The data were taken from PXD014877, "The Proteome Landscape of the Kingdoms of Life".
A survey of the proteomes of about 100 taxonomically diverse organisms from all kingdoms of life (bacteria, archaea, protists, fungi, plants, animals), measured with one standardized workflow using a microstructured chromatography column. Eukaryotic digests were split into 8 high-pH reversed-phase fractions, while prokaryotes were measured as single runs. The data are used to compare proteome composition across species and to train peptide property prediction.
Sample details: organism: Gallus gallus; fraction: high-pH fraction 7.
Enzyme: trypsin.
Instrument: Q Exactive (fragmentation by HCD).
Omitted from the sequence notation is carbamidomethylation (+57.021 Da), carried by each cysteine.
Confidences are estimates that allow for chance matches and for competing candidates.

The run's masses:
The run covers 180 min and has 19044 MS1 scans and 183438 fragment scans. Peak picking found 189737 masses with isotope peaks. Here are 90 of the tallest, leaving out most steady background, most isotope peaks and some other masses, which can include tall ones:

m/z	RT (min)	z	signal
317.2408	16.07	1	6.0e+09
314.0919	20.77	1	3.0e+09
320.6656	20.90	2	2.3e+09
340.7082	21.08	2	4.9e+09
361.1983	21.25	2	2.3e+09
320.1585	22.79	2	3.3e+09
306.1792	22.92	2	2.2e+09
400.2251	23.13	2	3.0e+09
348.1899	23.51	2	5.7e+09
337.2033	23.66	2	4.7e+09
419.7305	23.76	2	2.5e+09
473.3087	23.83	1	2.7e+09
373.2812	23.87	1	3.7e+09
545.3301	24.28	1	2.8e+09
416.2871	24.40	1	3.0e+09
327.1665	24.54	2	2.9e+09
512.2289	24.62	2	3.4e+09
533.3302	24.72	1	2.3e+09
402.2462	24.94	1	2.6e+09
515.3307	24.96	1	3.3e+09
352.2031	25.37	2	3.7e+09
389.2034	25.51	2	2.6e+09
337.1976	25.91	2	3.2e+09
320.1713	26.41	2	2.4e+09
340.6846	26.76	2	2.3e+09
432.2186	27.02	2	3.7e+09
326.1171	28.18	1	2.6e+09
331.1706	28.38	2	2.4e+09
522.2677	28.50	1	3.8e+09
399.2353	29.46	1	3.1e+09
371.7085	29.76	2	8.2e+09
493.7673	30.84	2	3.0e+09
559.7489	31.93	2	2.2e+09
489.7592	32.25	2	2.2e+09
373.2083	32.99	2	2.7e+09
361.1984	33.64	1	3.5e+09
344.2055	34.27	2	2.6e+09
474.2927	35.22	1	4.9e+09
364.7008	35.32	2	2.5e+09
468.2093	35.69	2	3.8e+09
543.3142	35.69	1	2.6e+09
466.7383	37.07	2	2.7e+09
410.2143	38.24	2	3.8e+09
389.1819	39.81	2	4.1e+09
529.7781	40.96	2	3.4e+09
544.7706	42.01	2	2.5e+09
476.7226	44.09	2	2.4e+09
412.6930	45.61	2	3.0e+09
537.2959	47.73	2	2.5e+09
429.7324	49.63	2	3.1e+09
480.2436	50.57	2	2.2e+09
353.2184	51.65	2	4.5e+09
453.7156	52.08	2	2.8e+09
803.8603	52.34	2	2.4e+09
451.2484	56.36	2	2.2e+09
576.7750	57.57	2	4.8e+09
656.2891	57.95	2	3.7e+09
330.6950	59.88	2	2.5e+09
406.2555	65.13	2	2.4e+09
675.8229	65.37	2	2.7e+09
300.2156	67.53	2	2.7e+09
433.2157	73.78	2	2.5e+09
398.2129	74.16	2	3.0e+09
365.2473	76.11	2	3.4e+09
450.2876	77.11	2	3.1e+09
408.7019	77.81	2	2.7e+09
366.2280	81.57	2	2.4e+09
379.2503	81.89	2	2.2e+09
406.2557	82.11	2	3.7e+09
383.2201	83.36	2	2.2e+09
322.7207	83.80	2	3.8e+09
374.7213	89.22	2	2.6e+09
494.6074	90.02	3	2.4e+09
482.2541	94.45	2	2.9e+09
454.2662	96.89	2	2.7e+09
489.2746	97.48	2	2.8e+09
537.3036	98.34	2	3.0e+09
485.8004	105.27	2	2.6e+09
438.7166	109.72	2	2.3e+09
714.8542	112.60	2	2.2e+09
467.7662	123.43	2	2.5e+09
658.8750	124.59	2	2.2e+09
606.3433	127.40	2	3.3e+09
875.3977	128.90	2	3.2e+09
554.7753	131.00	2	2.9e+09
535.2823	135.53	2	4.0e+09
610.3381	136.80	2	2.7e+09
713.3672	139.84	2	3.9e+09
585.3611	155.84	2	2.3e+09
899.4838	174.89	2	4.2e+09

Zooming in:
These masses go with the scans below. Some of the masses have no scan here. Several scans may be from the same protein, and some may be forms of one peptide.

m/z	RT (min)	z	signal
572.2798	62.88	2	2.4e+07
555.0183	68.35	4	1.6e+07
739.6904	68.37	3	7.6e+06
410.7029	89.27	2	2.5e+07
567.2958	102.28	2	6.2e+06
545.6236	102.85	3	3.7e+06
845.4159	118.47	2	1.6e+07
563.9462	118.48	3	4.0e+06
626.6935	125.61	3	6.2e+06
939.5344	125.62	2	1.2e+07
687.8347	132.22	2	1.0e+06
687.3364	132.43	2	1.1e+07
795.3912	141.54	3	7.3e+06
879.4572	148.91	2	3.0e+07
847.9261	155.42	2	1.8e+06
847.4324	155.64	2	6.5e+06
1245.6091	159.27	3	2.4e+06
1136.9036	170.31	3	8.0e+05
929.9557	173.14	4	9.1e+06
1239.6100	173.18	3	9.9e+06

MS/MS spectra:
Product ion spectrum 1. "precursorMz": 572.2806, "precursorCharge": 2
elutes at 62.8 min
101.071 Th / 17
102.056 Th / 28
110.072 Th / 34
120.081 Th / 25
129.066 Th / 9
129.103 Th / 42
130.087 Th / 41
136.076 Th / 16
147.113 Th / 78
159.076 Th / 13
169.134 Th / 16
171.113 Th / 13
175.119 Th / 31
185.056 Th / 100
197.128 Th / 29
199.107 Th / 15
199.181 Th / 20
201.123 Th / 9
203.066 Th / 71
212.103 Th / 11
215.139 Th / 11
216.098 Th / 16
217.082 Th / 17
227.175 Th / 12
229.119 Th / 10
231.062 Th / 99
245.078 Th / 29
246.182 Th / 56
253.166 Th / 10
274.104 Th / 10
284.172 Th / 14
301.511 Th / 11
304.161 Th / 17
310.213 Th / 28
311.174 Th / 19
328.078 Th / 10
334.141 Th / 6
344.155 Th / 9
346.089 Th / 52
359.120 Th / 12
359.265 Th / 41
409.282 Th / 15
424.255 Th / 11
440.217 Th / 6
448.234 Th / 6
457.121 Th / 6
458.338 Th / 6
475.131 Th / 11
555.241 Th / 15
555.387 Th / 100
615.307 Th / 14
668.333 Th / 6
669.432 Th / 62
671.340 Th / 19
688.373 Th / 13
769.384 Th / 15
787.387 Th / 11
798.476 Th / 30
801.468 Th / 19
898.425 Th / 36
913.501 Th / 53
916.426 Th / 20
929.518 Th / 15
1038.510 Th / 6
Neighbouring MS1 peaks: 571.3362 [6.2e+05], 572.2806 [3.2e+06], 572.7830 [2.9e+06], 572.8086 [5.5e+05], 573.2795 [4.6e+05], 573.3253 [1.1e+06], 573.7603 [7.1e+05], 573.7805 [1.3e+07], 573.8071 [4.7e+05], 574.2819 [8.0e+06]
Hits: {"DDDENPVIVK": "99%"}
From: Dmx like 2 (DMXL2, A0A8V0ZR44)
Peak assignments: y1 at 147.113; y2 at 246.182; y3 at 359.265; y4 at 458.338; y5 at 555.387; y6 at 669.432; y7 at 798.476; y8 at 913.501; b2 at 231.062; b3 at 346.089; b4 at 475.131; y1-H2O at 129.103; y1-NH3 at 130.087; b3-H2O at 328.078; b4-H2O at 457.121; a2 at 203.066; internal PV-CO at 169.134; internal PV at 197.128; internal NP at 212.103; internal DE-CO at 217.082; internal DE at 245.078; internal PVI at 310.213; internal NPV at 311.174; internal DEN at 359.120; internal PVIV at 409.282; internal NPVI at 424.255; internal ENPV at 440.217; imm. E at 102.056

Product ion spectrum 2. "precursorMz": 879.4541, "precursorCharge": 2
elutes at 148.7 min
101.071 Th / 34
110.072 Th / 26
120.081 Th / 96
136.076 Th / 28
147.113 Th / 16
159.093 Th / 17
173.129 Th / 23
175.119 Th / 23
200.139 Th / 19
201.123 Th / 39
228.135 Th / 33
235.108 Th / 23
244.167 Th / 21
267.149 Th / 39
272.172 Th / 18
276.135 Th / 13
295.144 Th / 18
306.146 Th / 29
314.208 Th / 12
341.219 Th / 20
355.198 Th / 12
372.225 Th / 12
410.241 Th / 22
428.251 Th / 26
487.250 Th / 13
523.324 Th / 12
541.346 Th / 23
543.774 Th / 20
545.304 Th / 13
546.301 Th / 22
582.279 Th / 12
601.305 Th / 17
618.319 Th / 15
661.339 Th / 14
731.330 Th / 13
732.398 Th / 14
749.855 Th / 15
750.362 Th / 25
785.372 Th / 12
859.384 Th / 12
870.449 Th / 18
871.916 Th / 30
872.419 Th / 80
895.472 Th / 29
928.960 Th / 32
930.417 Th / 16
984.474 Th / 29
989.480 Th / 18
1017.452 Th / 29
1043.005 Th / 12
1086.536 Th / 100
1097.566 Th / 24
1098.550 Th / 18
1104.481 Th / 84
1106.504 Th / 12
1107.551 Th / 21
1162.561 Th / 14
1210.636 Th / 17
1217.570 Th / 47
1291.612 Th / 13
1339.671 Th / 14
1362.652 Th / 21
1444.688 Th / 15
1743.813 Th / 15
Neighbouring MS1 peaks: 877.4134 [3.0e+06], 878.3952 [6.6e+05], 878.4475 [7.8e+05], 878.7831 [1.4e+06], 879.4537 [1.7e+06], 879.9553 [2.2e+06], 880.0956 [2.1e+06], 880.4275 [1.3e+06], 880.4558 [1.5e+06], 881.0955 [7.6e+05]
Hits: {"SLINLLSSAQDEDQPK": "90%"}
From: Dmx like 2 (DMXL2, A0A8V0ZR44)
Peak assignments: y1 at 147.113; y2 at 244.167; y3 at 372.225; y4 at 487.250; y6 at 731.330; y7 at 859.384; y8 at 930.417; y9 at 1017.452; y10 at 1104.481; y11 at 1217.570; y13 at 1444.688; b2 at 201.123; b3 at 314.208; b4 at 428.251; y3-NH3 at 355.198; b4-H2O at 410.241; b5-H2O at 523.324; a2 at 173.129; prec-H2O^2 at 870.449; internal LIN at 341.219; imm. Q at 101.071

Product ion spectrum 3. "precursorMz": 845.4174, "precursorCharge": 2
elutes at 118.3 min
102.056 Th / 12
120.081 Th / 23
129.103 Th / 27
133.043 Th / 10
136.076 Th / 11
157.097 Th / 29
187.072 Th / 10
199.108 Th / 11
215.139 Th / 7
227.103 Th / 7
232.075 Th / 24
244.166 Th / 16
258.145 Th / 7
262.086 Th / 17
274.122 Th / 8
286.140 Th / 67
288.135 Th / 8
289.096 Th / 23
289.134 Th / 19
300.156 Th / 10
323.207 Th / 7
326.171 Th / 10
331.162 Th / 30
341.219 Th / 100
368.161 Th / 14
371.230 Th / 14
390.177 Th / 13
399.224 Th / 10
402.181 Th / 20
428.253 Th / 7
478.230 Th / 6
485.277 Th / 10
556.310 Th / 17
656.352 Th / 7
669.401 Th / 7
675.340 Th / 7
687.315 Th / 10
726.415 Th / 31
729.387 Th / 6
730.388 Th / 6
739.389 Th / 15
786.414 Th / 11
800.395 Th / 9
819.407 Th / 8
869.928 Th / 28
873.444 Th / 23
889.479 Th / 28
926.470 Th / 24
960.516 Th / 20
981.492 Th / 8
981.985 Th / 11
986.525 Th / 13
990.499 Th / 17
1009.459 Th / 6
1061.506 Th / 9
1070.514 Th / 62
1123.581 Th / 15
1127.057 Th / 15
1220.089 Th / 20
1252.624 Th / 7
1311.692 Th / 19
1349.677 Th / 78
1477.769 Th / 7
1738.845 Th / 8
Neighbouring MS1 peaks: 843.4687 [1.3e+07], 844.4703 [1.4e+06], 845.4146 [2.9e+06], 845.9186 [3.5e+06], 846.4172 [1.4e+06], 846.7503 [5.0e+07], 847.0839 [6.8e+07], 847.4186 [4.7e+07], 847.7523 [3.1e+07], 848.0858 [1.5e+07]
Hits: {"ACFPDIISGPQQTQK": "90%"}
From: Lysine-specific histone demethylase (KDM1A, A0A8V0YNA1)
Peak assignments: y6 at 729.387; y7 at 786.414; y8 at 873.444; y9 at 986.525; y12 at 1311.692; y12^2 at 656.352; b2 at 232.075; y1-H2O at 129.103; y2-NH3 at 258.145; imm. F at 120.081; imm. C(cam) at 133.043

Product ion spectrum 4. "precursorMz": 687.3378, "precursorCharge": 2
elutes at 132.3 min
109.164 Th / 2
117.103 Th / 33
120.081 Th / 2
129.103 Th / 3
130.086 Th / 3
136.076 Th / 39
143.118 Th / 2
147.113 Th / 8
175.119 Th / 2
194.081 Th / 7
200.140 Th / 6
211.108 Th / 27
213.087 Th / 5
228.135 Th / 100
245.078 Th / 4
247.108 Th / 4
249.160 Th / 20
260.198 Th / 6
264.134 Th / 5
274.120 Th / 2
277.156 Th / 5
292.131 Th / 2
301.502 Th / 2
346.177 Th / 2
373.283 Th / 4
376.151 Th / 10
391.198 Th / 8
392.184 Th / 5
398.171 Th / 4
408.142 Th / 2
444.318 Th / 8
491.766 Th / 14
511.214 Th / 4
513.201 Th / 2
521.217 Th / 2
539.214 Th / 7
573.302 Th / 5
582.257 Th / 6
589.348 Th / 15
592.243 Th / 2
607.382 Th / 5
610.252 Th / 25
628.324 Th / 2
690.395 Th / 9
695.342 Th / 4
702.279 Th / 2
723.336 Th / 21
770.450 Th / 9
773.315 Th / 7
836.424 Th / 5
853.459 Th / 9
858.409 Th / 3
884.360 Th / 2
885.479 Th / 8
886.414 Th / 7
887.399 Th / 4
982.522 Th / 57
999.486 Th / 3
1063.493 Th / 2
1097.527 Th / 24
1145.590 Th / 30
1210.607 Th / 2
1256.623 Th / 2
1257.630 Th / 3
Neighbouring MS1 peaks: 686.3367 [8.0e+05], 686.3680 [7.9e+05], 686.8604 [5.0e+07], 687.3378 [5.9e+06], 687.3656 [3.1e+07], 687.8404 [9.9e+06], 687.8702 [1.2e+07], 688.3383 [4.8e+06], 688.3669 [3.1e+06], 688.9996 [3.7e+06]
Hits: {"YLDEYTPGIFR": "85%"}
From: Dmx like 2 (DMXL2, A0A8V0ZR44)
Peak assignments: y1 at 175.119; y5 at 589.348; y6 at 690.395; y7 at 853.459; y9 at 1097.527; y10 at 1210.607; b2 at 277.156; b3 at 392.184; y7-NH3 at 836.424; a2 at 249.160; internal DEY at 408.142; imm. F at 120.081; imm. Y at 136.076
Probable co-eluting peptide: VQYPDYYAIIK/2 at m/z 686.86, with y1 at 147.113; b2 at 228.135; y2 at 260.198; y3 at 373.283; b3 at 391.198; y4 at 444.318; y5 at 607.382; y6 at 770.450; y7 at 885.479; y8 at 982.522; y9 at 1145.590

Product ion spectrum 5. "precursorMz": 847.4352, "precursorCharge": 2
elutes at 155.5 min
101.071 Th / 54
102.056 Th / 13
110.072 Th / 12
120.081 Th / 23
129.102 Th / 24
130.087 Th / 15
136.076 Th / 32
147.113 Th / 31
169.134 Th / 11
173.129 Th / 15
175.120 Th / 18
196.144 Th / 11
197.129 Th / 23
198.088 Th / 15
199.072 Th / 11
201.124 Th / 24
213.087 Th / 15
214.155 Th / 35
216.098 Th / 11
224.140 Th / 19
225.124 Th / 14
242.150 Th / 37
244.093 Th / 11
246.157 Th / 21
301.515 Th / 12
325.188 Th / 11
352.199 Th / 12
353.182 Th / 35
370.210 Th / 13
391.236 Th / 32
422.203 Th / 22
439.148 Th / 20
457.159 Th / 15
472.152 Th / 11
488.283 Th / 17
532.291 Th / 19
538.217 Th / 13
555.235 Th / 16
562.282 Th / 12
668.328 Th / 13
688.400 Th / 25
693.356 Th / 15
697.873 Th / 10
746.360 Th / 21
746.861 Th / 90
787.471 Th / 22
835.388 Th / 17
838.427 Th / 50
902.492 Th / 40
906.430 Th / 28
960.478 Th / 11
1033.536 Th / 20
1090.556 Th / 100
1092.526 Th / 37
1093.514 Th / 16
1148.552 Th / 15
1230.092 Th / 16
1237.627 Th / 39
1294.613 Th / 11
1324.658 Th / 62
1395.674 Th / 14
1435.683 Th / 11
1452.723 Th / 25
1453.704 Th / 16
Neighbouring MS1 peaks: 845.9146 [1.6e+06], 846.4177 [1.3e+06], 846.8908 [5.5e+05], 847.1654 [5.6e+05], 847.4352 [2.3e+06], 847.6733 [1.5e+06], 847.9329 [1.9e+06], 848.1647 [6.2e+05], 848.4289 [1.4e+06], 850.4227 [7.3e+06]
Hits: {"QLQSFGMDVTVLEAR": "99%"}
From: Lysine-specific histone demethylase (KDM1A, A0A8V0YNA1)
Peak assignments: y1 at 175.120; y2 at 246.157; y4 at 488.283; y6 at 688.400; y7 at 787.471; y8 at 902.492; y9 at 1033.536; y10 at 1090.556; y11 at 1237.627; y12 at 1324.658; y13 at 1452.723; b2 at 242.150; b3 at 370.210; y13-NH3 at 1435.683; b2-H2O at 224.140; b2-NH3 at 225.124; b3-H2O at 352.199; b3-NH3 at 353.182; a1 at 101.071; a2 at 214.155; prec-H2O^2 at 838.427; internal VT-CO at 173.129; internal QS-H2O at 198.088; internal VT at 201.124; internal QS at 216.098; imm. E at 102.056; imm. F at 120.081

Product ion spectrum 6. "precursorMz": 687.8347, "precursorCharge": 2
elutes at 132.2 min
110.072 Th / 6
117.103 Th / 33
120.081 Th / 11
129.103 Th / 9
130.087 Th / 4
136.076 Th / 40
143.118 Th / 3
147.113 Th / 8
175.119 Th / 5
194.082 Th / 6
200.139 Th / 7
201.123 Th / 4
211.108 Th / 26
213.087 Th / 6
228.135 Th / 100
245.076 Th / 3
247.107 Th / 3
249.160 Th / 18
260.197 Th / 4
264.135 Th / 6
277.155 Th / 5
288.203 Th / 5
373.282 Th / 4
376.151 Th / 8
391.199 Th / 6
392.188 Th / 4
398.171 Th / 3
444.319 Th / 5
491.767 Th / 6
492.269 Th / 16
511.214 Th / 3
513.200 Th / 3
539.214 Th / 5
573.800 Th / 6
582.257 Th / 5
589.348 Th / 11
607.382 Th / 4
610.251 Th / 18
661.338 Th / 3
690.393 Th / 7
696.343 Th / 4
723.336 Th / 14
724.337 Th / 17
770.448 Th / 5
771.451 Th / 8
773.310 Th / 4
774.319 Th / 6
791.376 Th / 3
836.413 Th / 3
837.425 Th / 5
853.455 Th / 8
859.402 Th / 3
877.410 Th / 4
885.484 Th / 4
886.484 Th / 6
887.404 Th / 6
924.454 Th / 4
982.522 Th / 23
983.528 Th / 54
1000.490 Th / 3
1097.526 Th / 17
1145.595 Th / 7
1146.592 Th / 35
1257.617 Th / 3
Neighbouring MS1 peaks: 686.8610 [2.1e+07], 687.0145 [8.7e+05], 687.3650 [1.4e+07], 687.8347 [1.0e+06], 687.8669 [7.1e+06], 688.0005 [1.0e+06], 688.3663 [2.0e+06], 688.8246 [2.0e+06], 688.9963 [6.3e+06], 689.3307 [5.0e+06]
Hits: {"YLDEYTPGIFR with an M+1 precursor": "75%"}
From: Dmx like 2 (DMXL2, A0A8V0ZR44), if the peptide is right
Peak assignments: y1 at 175.119; y5 at 589.348; y6 at 690.393; y7 at 853.455; y9 at 1097.526; b2 at 277.155; a2 at 249.160; imm. F at 120.081; imm. Y at 136.076

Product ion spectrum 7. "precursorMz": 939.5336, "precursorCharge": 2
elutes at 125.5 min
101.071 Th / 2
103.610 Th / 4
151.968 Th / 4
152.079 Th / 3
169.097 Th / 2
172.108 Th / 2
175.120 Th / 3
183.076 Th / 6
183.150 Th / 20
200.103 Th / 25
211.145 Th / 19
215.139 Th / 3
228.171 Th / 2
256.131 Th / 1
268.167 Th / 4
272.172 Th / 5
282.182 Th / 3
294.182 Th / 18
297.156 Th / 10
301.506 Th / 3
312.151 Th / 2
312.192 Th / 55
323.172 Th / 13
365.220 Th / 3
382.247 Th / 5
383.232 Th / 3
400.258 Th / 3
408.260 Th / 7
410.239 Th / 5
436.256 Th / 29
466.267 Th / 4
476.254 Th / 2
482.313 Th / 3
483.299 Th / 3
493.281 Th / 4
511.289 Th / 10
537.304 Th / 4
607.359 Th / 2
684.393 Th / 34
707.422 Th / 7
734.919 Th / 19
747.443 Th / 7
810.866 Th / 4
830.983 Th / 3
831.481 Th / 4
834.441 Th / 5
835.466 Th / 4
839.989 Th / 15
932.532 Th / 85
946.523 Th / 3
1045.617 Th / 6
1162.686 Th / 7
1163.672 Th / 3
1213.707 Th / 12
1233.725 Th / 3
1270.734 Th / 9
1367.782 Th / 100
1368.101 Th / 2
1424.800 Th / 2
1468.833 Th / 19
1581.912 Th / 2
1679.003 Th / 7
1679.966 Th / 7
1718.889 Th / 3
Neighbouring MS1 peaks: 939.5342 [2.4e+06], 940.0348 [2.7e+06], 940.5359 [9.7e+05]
Hits: {"AQPITPGPAIPGAPQPIPR": "99%"}
From: Lysine-specific histone demethylase (KDM1A, A0A8V0YNA1)
Peak assignments: y1 at 175.120; y2 at 272.172; y4 at 482.313; y6 at 707.422; y9 at 932.532; y10 at 1045.617; y12 at 1213.707; y12^2 at 607.359; y13 at 1270.734; y14 at 1367.782; y14^2 at 684.393; y15 at 1468.833; y15^2 at 734.919; y16 at 1581.912; y17^2 at 839.989; b2 at 200.103; b3 at 297.156; b4 at 410.239; b5 at 511.289; y17-H2O^2 at 830.983; y17-NH3^2 at 831.481; b2-NH3 at 183.076; b5-H2O at 493.281; a2 at 172.108; a4 at 382.247; internal PA at 169.097; internal PI-CO at 183.150; internal PI at 211.145; internal IT at 215.139; internal TPG at 256.131; internal IPG at 268.167; internal PAI at 282.182; internal PIT-H2O at 294.182; internal PIT at 312.192; internal PQP at 323.172; internal PQPI at 436.256; internal PITPG at 466.267; imm. Q at 101.071

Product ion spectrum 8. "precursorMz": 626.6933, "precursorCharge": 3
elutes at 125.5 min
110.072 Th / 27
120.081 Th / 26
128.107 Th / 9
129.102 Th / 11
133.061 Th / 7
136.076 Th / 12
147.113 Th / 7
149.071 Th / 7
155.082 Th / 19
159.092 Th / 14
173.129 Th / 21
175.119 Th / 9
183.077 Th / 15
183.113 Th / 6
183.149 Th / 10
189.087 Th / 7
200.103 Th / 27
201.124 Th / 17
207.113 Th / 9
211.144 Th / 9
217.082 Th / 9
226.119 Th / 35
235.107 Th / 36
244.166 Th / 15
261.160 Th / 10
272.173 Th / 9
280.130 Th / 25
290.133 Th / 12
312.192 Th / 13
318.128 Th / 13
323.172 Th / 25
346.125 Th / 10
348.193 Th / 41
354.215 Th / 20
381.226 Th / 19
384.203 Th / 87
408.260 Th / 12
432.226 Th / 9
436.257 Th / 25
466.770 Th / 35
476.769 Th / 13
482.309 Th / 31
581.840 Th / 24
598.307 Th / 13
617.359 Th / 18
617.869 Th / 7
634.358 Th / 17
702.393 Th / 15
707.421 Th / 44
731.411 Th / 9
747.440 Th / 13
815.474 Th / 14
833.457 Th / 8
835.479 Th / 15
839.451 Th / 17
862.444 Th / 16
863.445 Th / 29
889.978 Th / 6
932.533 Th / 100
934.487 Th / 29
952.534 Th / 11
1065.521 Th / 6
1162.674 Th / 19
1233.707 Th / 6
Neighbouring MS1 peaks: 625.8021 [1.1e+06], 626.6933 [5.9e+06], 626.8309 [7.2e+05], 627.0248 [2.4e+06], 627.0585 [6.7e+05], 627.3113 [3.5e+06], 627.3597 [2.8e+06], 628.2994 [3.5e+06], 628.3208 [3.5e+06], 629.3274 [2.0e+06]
The same neutral mass as scan 7, in a different charge state and at about the same time. Shared peaks include that scan's b2, y1, y2, y4, y6 and y9.
Hits: {"AQPITPGPAIPGAPQPIPR": "90%"}
From: Lysine-specific histone demethylase (KDM1A, A0A8V0YNA1)
Peak assignments: y1 at 175.119; y2 at 272.173; y4 at 482.309; y6 at 707.421; y6^2 at 354.215; y8 at 835.479; y9 at 932.533; y9^2 at 466.770; b2 at 200.103; b9 at 833.457; b2-NH3 at 183.077; b3-NH3 at 280.130; internal GPA at 226.119; internal PIT at 312.192; internal PQP at 323.172; internal PQPI at 436.257

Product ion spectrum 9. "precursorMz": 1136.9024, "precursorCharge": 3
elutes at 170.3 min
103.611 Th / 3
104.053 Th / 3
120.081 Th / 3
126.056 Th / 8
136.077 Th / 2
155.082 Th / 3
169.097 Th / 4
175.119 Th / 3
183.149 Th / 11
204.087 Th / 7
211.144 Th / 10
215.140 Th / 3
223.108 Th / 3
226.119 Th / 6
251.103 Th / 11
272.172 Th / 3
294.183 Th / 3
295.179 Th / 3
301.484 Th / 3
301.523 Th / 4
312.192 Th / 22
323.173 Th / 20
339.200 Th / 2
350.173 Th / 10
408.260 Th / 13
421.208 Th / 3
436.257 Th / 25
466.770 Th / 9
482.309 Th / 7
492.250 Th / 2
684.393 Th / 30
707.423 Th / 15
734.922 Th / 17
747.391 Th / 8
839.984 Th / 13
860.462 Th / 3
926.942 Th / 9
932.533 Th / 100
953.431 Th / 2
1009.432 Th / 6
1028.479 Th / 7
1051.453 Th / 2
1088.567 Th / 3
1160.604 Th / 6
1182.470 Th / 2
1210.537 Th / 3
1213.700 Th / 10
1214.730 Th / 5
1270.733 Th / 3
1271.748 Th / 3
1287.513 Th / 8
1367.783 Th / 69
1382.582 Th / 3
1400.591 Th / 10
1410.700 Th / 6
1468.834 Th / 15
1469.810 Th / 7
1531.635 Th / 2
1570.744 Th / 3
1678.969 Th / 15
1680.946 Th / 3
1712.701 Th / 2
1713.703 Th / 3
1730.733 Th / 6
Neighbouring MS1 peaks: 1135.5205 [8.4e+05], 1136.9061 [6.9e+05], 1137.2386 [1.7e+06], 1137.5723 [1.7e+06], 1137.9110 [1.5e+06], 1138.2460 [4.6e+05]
Compared with scan 8, the neutral mass is about 1530.63 Da heavier. Shared peaks include scan 8's y1, y2, y4, y6, y9 and y9^2. Moved by the same mass: scan 8's b2 to 1730.733 (b17 here).
Hits: {"SYVAAGSSGNDYDLMAQPITPGPAIPGAPQPIPR": "99%"}
From: Lysine-specific histone demethylase (KDM1A, A0A8V0YNA1)
Peak assignments: y1 at 175.119; y2 at 272.172; y4 at 482.309; y6 at 707.423; y9 at 932.533; y9^2 at 466.770; y12 at 1213.700; y13 at 1270.733; y14 at 1367.783; y14^2 at 684.393; y15 at 1468.834; y15^2 at 734.922; y17 at 1678.969; y17^2 at 839.984; b2 at 251.103; b3 at 350.173; b4 at 421.208; b5 at 492.250; b11 at 1009.432; b13 at 1287.513; b14 at 1400.591; b15 at 1531.635; b17 at 1730.733; b14-H2O at 1382.582; b17-H2O at 1712.701; b17-NH3 at 1713.703; a2 at 223.108; internal PG at 155.082; internal PA at 169.097; internal PI-CO at 183.149; internal PI at 211.144; internal IT at 215.140; internal QP at 226.119; internal PIT-H2O at 294.183; internal PIT at 312.192; internal PQP at 323.173; internal QPI at 339.200; internal PQPI at 436.257; imm. M at 104.053; imm. Y at 136.077

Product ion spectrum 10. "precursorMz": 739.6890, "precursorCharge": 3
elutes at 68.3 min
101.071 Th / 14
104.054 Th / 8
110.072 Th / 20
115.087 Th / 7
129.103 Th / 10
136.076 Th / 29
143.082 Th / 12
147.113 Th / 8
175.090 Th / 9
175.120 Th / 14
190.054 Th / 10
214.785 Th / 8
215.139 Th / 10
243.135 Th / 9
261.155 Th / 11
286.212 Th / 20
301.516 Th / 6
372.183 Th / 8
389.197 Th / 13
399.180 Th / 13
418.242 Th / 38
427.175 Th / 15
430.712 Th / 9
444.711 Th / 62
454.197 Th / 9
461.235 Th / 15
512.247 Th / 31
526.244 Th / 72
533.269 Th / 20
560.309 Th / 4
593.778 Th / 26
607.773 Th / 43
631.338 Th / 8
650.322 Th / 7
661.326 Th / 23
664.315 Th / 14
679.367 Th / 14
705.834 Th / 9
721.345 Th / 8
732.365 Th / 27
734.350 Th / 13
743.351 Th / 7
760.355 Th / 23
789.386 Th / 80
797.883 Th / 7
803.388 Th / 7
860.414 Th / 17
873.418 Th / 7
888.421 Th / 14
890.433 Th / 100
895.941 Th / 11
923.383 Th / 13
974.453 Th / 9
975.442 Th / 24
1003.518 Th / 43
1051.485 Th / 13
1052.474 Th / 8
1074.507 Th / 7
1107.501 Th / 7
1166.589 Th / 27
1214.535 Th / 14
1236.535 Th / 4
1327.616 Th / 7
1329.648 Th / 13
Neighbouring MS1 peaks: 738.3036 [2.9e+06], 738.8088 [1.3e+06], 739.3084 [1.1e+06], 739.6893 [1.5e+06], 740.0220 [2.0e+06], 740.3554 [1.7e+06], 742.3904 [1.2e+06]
Hits: {"MASHPVHQYYLTGAQDGSVR": "99%"}
From: Dmx like 2 (DMXL2, A0A8V0ZR44)
Peak assignments: y1 at 175.120; y4 at 418.242; y5 at 533.269; y6 at 661.326; y7 at 732.365; y8 at 789.386; y9 at 890.433; y10 at 1003.518; y11 at 1166.589; y12 at 1329.648; y14^2 at 797.883; y16^2 at 895.941; b4 at 427.175; b7 at 760.355; b8 at 888.421; b8^2 at 444.711; b9 at 1051.485; b9^2 at 526.244; b10 at 1214.535; b10^2 at 607.773; b11 at 1327.616; b11^2 at 664.315; b13^2 at 743.351; y9-NH3 at 873.418; b12-H2O^2 at 705.834; b13-H2O^2 at 734.350; a2 at 175.090; a4 at 399.180; internal LT at 215.139; imm. Q at 101.071; imm. M at 104.054; imm. H at 110.072; imm. Y at 136.076

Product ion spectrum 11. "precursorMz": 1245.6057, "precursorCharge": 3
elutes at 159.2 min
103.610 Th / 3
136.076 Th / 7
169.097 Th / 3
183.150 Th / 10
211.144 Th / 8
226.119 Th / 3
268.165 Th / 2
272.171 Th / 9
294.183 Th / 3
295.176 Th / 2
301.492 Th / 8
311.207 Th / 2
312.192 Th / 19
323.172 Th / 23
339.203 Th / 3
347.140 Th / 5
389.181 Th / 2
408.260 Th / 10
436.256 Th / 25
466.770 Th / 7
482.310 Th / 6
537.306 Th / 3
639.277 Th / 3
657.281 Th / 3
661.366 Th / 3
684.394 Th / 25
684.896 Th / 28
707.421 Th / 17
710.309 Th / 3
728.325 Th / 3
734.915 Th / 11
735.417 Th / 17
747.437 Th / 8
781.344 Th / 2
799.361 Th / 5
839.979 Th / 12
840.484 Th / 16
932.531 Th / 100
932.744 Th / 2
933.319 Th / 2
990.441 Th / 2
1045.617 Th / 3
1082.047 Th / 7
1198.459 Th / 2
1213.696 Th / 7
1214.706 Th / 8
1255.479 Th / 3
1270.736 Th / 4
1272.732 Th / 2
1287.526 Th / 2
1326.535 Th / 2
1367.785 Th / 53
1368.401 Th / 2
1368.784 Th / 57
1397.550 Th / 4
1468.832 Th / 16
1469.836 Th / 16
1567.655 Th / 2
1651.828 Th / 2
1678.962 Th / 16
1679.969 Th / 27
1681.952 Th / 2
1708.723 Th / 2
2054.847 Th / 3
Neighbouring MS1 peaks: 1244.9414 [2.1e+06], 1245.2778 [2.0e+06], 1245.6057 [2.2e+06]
Hits: {"GSYSYVAAGSSGN[+0.9840]DYDLM[+15.9949]AQPITPGPAIPGAPQPIPR with an M+2 precursor": "45%", "GSYSYVAAGSSGNDYDLM[+15.9949]AQPITPGPAIPGAPQPIPR with an M+3 precursor": "35%", "GSYSYVAAGSSGNDYDLM[+15.9949]AQ[+0.9840]PITPGPAIPGAPQPIPR with an M+2 precursor": "5%"}
From: Lysine-specific histone demethylase (KDM1A, A0A8V0YNA1)
Peak assignments (top candidate): y2 at 272.171; y4 at 482.310; y6 at 707.421; y9 at 932.531; y9^2 at 466.770; y10 at 1045.617; y12 at 1213.696; y13 at 1270.736; y14 at 1367.785; y14^2 at 684.394; y15 at 1468.832; y15^2 at 734.915; y17 at 1678.962; y17^2 at 839.979; b6 at 657.281; b7 at 728.325; b8 at 799.361; b17 at 1708.723; b20 at 2054.847; b6-H2O at 639.277; b7-H2O at 710.309; b8-H2O at 781.344; internal PA at 169.097; internal PI-CO at 183.150; internal PI at 211.144; internal QP at 226.119; internal IPG at 268.165; internal PIT-H2O at 294.183; internal PIT at 312.192; internal PQP at 323.172; internal QPI at 339.203; internal M[+15.9949]AQ at 347.140; internal PQPI at 436.256; imm. Y at 136.076; y14^2 M+1 at 684.896; y15^2 M+1 at 735.417; y17^2 M+1 at 840.484; y12 M+1 at 1214.706; y14 M+1 at 1368.784; y15 M+1 at 1469.836; y17 M+1 at 1679.969

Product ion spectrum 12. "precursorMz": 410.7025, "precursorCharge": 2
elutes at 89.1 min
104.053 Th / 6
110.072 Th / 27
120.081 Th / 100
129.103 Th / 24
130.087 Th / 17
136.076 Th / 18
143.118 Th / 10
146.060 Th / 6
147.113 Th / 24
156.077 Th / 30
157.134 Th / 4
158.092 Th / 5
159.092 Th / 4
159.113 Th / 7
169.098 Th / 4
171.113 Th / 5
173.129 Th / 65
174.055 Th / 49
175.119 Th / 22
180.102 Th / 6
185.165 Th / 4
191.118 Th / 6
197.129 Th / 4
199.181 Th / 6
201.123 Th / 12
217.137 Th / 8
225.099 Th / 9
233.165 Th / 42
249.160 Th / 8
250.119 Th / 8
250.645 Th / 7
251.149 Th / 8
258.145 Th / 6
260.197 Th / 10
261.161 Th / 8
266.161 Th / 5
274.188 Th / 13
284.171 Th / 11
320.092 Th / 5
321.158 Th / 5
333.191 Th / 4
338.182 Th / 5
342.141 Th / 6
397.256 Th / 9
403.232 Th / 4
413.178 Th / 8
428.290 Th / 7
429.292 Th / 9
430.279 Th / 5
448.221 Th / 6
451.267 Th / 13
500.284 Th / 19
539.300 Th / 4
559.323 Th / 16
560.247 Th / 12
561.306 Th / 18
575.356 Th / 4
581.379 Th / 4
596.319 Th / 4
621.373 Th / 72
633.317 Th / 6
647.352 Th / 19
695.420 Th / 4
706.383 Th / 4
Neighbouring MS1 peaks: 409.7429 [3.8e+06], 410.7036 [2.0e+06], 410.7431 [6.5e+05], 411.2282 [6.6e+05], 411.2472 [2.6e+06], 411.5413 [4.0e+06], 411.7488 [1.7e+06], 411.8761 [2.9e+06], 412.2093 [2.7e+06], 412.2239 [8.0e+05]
Hits: {"LFFAGEH": "45%"}
From: Lysine-specific histone demethylase (KDM1A, A0A8V0YNA1) (or a close relative), if the peptide is right
Peak assignments: y1 at 156.077; y3 at 342.141; y4 at 413.178; y5 at 560.247; b2 at 261.161; a2 at 233.165; imm. H at 110.072; imm. F at 120.081

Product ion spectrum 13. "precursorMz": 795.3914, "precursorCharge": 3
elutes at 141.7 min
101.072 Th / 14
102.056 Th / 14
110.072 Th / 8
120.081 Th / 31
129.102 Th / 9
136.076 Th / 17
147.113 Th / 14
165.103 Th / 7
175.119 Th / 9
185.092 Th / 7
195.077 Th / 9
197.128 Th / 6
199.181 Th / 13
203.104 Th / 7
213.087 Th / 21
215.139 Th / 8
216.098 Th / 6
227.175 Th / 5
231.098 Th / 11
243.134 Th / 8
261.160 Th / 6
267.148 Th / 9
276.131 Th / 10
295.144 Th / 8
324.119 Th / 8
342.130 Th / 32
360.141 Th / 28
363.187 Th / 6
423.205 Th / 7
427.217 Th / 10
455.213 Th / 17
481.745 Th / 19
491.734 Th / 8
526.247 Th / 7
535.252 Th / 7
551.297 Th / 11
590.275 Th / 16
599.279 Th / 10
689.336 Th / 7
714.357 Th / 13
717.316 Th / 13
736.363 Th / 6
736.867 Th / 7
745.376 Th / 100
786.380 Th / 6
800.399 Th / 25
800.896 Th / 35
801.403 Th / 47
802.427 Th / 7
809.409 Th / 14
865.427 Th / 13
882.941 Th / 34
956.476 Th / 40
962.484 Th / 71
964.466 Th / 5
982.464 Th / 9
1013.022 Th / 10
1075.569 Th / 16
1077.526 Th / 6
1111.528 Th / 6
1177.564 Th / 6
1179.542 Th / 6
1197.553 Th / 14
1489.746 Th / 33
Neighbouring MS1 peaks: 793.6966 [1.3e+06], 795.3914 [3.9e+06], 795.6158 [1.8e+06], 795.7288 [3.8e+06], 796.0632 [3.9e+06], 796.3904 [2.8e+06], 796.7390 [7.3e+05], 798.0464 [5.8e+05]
Hits: {"ETEIFFQPSQGYRPPPFSEK": "90%"}
From: Dmx like 2 (DMXL2, A0A8V0ZR44)
Peak assignments: y1 at 147.113; y3 at 363.187; y13 at 1489.746; y13^2 at 745.376; y14^2 at 809.409; y15^2 at 882.941; y16^2 at 956.476; y17^2 at 1013.022; b2 at 231.098; b3 at 360.141; y1-H2O at 129.102; y13-NH3^2 at 736.867; y14-H2O^2 at 800.399; y14-NH3^2 at 800.896; b2-H2O at 213.087; b3-H2O at 342.130; b4-H2O at 455.213; a1 at 102.056; a2 at 203.104; internal PS at 185.092; internal EI-CO at 215.139; internal SQ at 216.098; internal EI at 243.134; internal IF at 261.160; internal FF-CO at 267.148; internal FF at 295.144; internal FFQ at 423.205; internal PSQGYR at 689.336; imm. Q at 101.072; imm. F at 120.081; imm. Y at 136.076; y14-NH3^2 M+1 at 801.403

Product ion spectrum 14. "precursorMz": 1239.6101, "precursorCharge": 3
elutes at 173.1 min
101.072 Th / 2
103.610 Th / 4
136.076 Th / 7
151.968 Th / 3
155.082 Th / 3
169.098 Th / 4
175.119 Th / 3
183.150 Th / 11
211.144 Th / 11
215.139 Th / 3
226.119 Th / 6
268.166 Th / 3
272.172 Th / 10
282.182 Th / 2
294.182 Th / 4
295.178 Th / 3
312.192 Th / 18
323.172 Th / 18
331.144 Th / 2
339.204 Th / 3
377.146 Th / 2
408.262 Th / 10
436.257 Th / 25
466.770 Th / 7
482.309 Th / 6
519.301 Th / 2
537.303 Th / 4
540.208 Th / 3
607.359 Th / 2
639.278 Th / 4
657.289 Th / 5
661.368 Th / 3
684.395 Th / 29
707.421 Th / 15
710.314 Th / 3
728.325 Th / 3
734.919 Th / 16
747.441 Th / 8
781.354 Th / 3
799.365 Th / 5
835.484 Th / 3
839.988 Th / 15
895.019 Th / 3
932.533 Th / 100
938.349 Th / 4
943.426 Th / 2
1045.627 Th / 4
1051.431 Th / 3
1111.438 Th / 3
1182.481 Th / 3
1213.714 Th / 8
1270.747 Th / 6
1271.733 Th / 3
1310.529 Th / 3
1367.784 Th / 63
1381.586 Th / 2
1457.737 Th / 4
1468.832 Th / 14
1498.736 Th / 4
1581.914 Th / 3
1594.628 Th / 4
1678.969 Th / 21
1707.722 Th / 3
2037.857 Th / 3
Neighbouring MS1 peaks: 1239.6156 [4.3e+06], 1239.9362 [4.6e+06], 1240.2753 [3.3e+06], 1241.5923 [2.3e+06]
Hits: {"GSYSYVAAGSSGNDYDLMAQPITPGPAIPGAPQPIPR with an M+1 precursor": "99%"}
From: Lysine-specific histone demethylase (KDM1A, A0A8V0YNA1)
Peak assignments: y1 at 175.119; y2 at 272.172; y4 at 482.309; y6 at 707.421; y8 at 835.484; y9 at 932.533; y9^2 at 466.770; y10 at 1045.627; y12 at 1213.714; y12^2 at 607.359; y14 at 1367.784; y14^2 at 684.395; y15 at 1468.832; y15^2 at 734.919; y16 at 1581.914; y17 at 1678.969; y17^2 at 839.988; b6 at 657.289; b7 at 728.325; b8 at 799.365; b10 at 943.426; b16 at 1594.628; b17 at 1707.722; b20 at 2037.857; y18-H2O^2 at 895.019; b4-H2O at 377.146; b5-H2O at 540.208; b6-H2O at 639.278; b7-H2O at 710.314; b8-H2O at 781.354; internal PG at 155.082; internal PA at 169.098; internal PI-CO at 183.150; internal PI at 211.144; internal IT at 215.139; internal QP at 226.119; internal IPG at 268.166; internal PAI at 282.182; internal PIT-H2O at 294.182; internal PIT at 312.192; internal PQP at 323.172; internal MAQ at 331.144; internal QPI at 339.204; internal PQPI at 436.257; imm. Q at 101.072; imm. Y at 136.076

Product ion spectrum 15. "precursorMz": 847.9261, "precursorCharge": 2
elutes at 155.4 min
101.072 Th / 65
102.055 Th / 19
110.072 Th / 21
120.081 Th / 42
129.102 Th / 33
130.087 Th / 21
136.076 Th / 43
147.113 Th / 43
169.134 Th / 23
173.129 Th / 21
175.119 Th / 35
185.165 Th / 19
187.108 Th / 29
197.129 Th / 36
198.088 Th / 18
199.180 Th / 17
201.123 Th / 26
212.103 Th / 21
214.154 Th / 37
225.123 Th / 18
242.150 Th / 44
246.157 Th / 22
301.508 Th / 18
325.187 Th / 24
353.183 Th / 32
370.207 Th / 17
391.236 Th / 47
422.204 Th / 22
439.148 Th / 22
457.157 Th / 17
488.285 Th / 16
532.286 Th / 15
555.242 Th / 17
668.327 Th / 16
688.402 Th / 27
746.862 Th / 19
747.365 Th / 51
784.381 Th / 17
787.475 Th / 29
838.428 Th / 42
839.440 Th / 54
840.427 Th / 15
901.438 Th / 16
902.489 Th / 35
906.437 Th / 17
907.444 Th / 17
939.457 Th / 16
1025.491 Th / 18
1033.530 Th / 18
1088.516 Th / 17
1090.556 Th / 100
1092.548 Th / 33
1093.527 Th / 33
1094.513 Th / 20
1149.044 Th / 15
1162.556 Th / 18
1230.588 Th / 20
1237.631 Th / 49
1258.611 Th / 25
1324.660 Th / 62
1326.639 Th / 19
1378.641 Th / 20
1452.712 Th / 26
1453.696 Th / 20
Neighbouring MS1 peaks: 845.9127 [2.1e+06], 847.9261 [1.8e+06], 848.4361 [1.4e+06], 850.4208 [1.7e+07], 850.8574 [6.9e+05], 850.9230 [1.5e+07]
Hits: {"QLQSFGMDVTVLEAR with an M+1 precursor": "55%", "QLQ[+0.9840]SFGMDVTVLEAR": "25%", "Q[+0.9840]LQSFGMDVTVLEAR": "10%"}
From: Lysine-specific histone demethylase (KDM1A, A0A8V0YNA1)
Peak assignments (top candidate): y1 at 175.119; y2 at 246.157; y4 at 488.285; y6 at 688.402; y7 at 787.475; y8 at 902.489; y9 at 1033.530; y10 at 1090.556; y11 at 1237.631; y12 at 1324.660; y13 at 1452.712; b2 at 242.150; b3 at 370.207; b2-NH3 at 225.123; b3-NH3 at 353.183; a1 at 101.072; a2 at 214.154; prec-H2O^2 at 838.428; internal VT-CO at 173.129; internal VT at 201.123; imm. E at 102.055; imm. F at 120.081

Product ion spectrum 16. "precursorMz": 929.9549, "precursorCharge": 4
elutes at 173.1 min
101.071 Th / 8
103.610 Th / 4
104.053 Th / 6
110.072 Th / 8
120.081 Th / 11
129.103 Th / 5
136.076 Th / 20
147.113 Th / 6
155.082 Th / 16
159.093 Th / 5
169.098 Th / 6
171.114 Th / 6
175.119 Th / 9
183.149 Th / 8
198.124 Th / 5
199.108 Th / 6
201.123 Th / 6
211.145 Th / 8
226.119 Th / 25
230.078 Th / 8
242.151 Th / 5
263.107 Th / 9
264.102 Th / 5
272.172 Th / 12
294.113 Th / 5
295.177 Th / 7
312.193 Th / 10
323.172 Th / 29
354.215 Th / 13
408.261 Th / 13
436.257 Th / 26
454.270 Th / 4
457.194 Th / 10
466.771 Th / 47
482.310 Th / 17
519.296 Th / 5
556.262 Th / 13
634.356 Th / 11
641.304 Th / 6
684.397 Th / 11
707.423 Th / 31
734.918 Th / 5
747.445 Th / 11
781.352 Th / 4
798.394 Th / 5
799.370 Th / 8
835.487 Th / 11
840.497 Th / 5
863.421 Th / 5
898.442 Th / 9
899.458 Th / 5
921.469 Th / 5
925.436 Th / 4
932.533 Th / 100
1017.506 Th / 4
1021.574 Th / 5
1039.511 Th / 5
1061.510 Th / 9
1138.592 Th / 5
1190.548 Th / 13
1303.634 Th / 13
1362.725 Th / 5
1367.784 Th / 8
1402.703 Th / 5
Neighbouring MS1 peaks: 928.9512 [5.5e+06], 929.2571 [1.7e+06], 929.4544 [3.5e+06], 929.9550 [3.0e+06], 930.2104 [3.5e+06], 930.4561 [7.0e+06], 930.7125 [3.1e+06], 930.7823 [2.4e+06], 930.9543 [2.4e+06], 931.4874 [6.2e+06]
Hits: {"GSYSYVAAGSSGNDYDLMAQPITPGPAIPGAPQPIPR with an M+1 precursor": "45%", "GSYSYVAAGSSGN[+0.9840]DYDLMAQPITPGPAIPGAPQPIPR": "35%", "GSYSYVAAGSSGNDYDLMAQ[+0.9840]PITPGPAIPGAPQPIPR": "10%"}
From: Lysine-specific histone demethylase (KDM1A, A0A8V0YNA1)
Peak assignments (top candidate): y1 at 175.119; y2 at 272.172; y4 at 482.310; y6 at 707.423; y6^2 at 354.215; y8 at 835.487; y9 at 932.533; y9^2 at 466.771; y14 at 1367.784; y14^2 at 684.397; y15^2 at 734.918; b8 at 799.370; b8-H2O at 781.352; internal PG at 155.082; internal PA at 169.098; internal VA at 171.114; internal PI-CO at 183.149; internal QP-CO at 198.124; internal TP at 199.108; internal PI at 211.145; internal QP at 226.119; internal ND at 230.078; internal VAA at 242.151; internal PIT at 312.193; internal PQP at 323.172; internal PQPI at 436.257; imm. Q at 101.071; imm. M at 104.053; imm. Y at 136.076

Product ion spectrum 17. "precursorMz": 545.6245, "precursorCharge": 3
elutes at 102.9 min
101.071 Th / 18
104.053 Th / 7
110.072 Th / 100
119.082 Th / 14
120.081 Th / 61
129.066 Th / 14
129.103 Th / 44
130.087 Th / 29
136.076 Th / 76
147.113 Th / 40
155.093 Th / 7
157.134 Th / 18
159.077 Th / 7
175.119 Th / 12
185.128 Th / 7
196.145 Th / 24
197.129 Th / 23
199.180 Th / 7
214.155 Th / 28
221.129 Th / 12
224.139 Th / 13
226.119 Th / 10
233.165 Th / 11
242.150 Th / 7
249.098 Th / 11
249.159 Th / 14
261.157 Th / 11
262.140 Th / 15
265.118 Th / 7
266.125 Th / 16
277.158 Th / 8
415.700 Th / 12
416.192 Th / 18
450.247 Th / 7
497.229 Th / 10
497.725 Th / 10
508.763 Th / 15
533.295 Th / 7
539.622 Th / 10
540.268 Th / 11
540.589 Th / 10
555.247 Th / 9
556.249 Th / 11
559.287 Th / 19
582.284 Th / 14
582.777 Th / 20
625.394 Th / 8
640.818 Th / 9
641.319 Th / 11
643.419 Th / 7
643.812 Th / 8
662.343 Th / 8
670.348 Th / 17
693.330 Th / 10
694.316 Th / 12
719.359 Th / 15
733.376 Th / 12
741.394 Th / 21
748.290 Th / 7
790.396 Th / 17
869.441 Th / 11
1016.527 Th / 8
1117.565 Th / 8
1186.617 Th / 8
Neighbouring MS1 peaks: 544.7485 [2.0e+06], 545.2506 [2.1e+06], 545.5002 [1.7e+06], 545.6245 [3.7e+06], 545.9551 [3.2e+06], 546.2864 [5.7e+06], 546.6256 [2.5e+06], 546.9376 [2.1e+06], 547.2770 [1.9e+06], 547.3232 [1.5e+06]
Hits: {"QILYTFQAHDSAIK": "99%"}
From: Dmx like 2 (DMXL2, A0A8V0ZR44)
Peak assignments: y1 at 147.113; y5 at 533.295; y6 at 670.348; y7 at 741.394; y8 at 869.441; y9 at 1016.527; y9^2 at 508.763; y10 at 1117.565; y10^2 at 559.287; y11^2 at 640.818; b2 at 242.150; y1-H2O at 129.103; y1-NH3 at 130.087; b2-H2O at 224.139; b11-H2O^2 at 643.812; a1 at 101.071; a2 at 214.155; prec-H2O^3 at 539.622; internal AI-CO at 157.134; internal SA at 159.077; internal AI at 185.128; internal LY-CO at 249.159; internal YT at 265.118; internal LY at 277.158; imm. H at 110.072; imm. F at 120.081; imm. Y at 136.076; y11^2 M+1 at 641.319

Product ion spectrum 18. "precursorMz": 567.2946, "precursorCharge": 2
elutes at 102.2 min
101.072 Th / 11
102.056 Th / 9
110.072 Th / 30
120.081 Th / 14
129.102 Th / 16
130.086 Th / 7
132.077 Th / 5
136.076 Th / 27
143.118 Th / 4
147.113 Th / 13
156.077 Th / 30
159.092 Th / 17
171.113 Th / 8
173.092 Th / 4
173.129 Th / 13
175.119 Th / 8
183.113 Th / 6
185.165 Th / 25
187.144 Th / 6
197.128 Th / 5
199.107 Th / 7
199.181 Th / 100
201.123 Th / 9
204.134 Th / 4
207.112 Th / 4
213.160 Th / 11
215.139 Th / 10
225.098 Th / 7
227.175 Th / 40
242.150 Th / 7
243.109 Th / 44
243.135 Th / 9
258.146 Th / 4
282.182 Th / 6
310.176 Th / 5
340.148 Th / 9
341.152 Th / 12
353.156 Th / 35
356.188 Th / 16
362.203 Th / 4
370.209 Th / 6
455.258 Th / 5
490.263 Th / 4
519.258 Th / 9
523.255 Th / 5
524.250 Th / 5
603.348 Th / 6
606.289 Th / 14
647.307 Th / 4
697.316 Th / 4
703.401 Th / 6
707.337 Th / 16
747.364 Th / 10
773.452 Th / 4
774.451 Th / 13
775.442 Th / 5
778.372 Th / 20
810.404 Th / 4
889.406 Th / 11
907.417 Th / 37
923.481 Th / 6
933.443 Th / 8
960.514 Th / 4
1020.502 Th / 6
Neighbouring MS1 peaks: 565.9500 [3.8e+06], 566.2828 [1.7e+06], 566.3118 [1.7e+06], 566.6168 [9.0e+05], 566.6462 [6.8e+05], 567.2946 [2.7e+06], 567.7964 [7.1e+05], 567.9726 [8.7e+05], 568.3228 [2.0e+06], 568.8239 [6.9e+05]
Hits: {"LLEATSYLSH": "99%"}
From: Lysine-specific histone demethylase (KDM1A, A0A8V0YNA1)
Peak assignments: y1 at 156.077; y2 at 243.109; y4 at 519.258; y5 at 606.289; y6 at 707.337; y7 at 778.372; y8 at 907.417; y9 at 1020.502; b2 at 227.175; y2-H2O at 225.098; y8-H2O at 889.406; b9-H2O at 960.514; a2 at 199.181; internal AT at 173.092; internal LS-CO at 173.129; internal LS-H2O at 183.113; internal LS at 201.123; internal LE-CO at 215.139; internal LE at 243.135; imm. E at 102.056; imm. H at 110.072; imm. Y at 136.076

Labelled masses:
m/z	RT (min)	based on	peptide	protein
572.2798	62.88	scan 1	DDDENPVIVK	DMXL2
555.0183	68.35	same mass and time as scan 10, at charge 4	MASHPVHQYYLTGAQDGSVR	DMXL2
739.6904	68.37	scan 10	MASHPVHQYYLTGAQDGSVR	DMXL2
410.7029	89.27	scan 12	LFFAGEH (only a guess)	KDM1A (or a close relative), if the peptide is right
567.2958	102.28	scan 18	LLEATSYLSH	KDM1A
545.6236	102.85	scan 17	QILYTFQAHDSAIK	DMXL2
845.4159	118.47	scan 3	ACFPDIISGPQQTQK	KDM1A
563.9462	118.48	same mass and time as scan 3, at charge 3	ACFPDIISGPQQTQK	KDM1A
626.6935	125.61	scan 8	AQPITPGPAIPGAPQPIPR	KDM1A
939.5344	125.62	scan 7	AQPITPGPAIPGAPQPIPR	KDM1A
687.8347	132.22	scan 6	YLDEYTPGIFR with an M+1 precursor (uncertain)	DMXL2, if the peptide is right
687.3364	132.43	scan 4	YLDEYTPGIFR	DMXL2
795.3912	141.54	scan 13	ETEIFFQPSQGYRPPPFSEK	DMXL2
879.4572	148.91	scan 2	SLINLLSSAQDEDQPK	DMXL2
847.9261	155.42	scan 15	QLQSFGMDVTVLEAR with an M+1 precursor (uncertain)	KDM1A
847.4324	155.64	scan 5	QLQSFGMDVTVLEAR	KDM1A
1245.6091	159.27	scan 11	GSYSYVAAGSSGN[+0.9840]DYDLM[+15.9949]AQPITPGPAIPGAPQPIPR with an M+2 precursor (uncertain)	KDM1A
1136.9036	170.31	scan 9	SYVAAGSSGNDYDLMAQPITPGPAIPGAPQPIPR	KDM1A
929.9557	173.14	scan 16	GSYSYVAAGSSGNDYDLMAQPITPGPAIPGAPQPIPR with an M+1 precursor (uncertain)	KDM1A
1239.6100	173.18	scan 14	GSYSYVAAGSSGNDYDLMAQPITPGPAIPGAPQPIPR with an M+1 precursor	KDM1A

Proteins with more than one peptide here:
- Scans 1, 2, 4, 10, 13 and 17: 6 peptides of Dmx like 2 (DMXL2, A0A8V0ZR44). These scans cover residues 533-543, 879-898, 1829-1838, 2332-2347, 2800-2819 and 2964-2977 of its 3067 residues. Scan 6 may belong here too.
- Scans 3, 5, 7, 8, 9, 11, 14, 15, 16 and 18: 6 peptides of Lysine-specific histone demethylase (KDM1A, A0A8V0YNA1). These scans cover residues 174-188, 276-290, 365-374 and 723-759 of its 816 residues. Scan 12 may belong here too.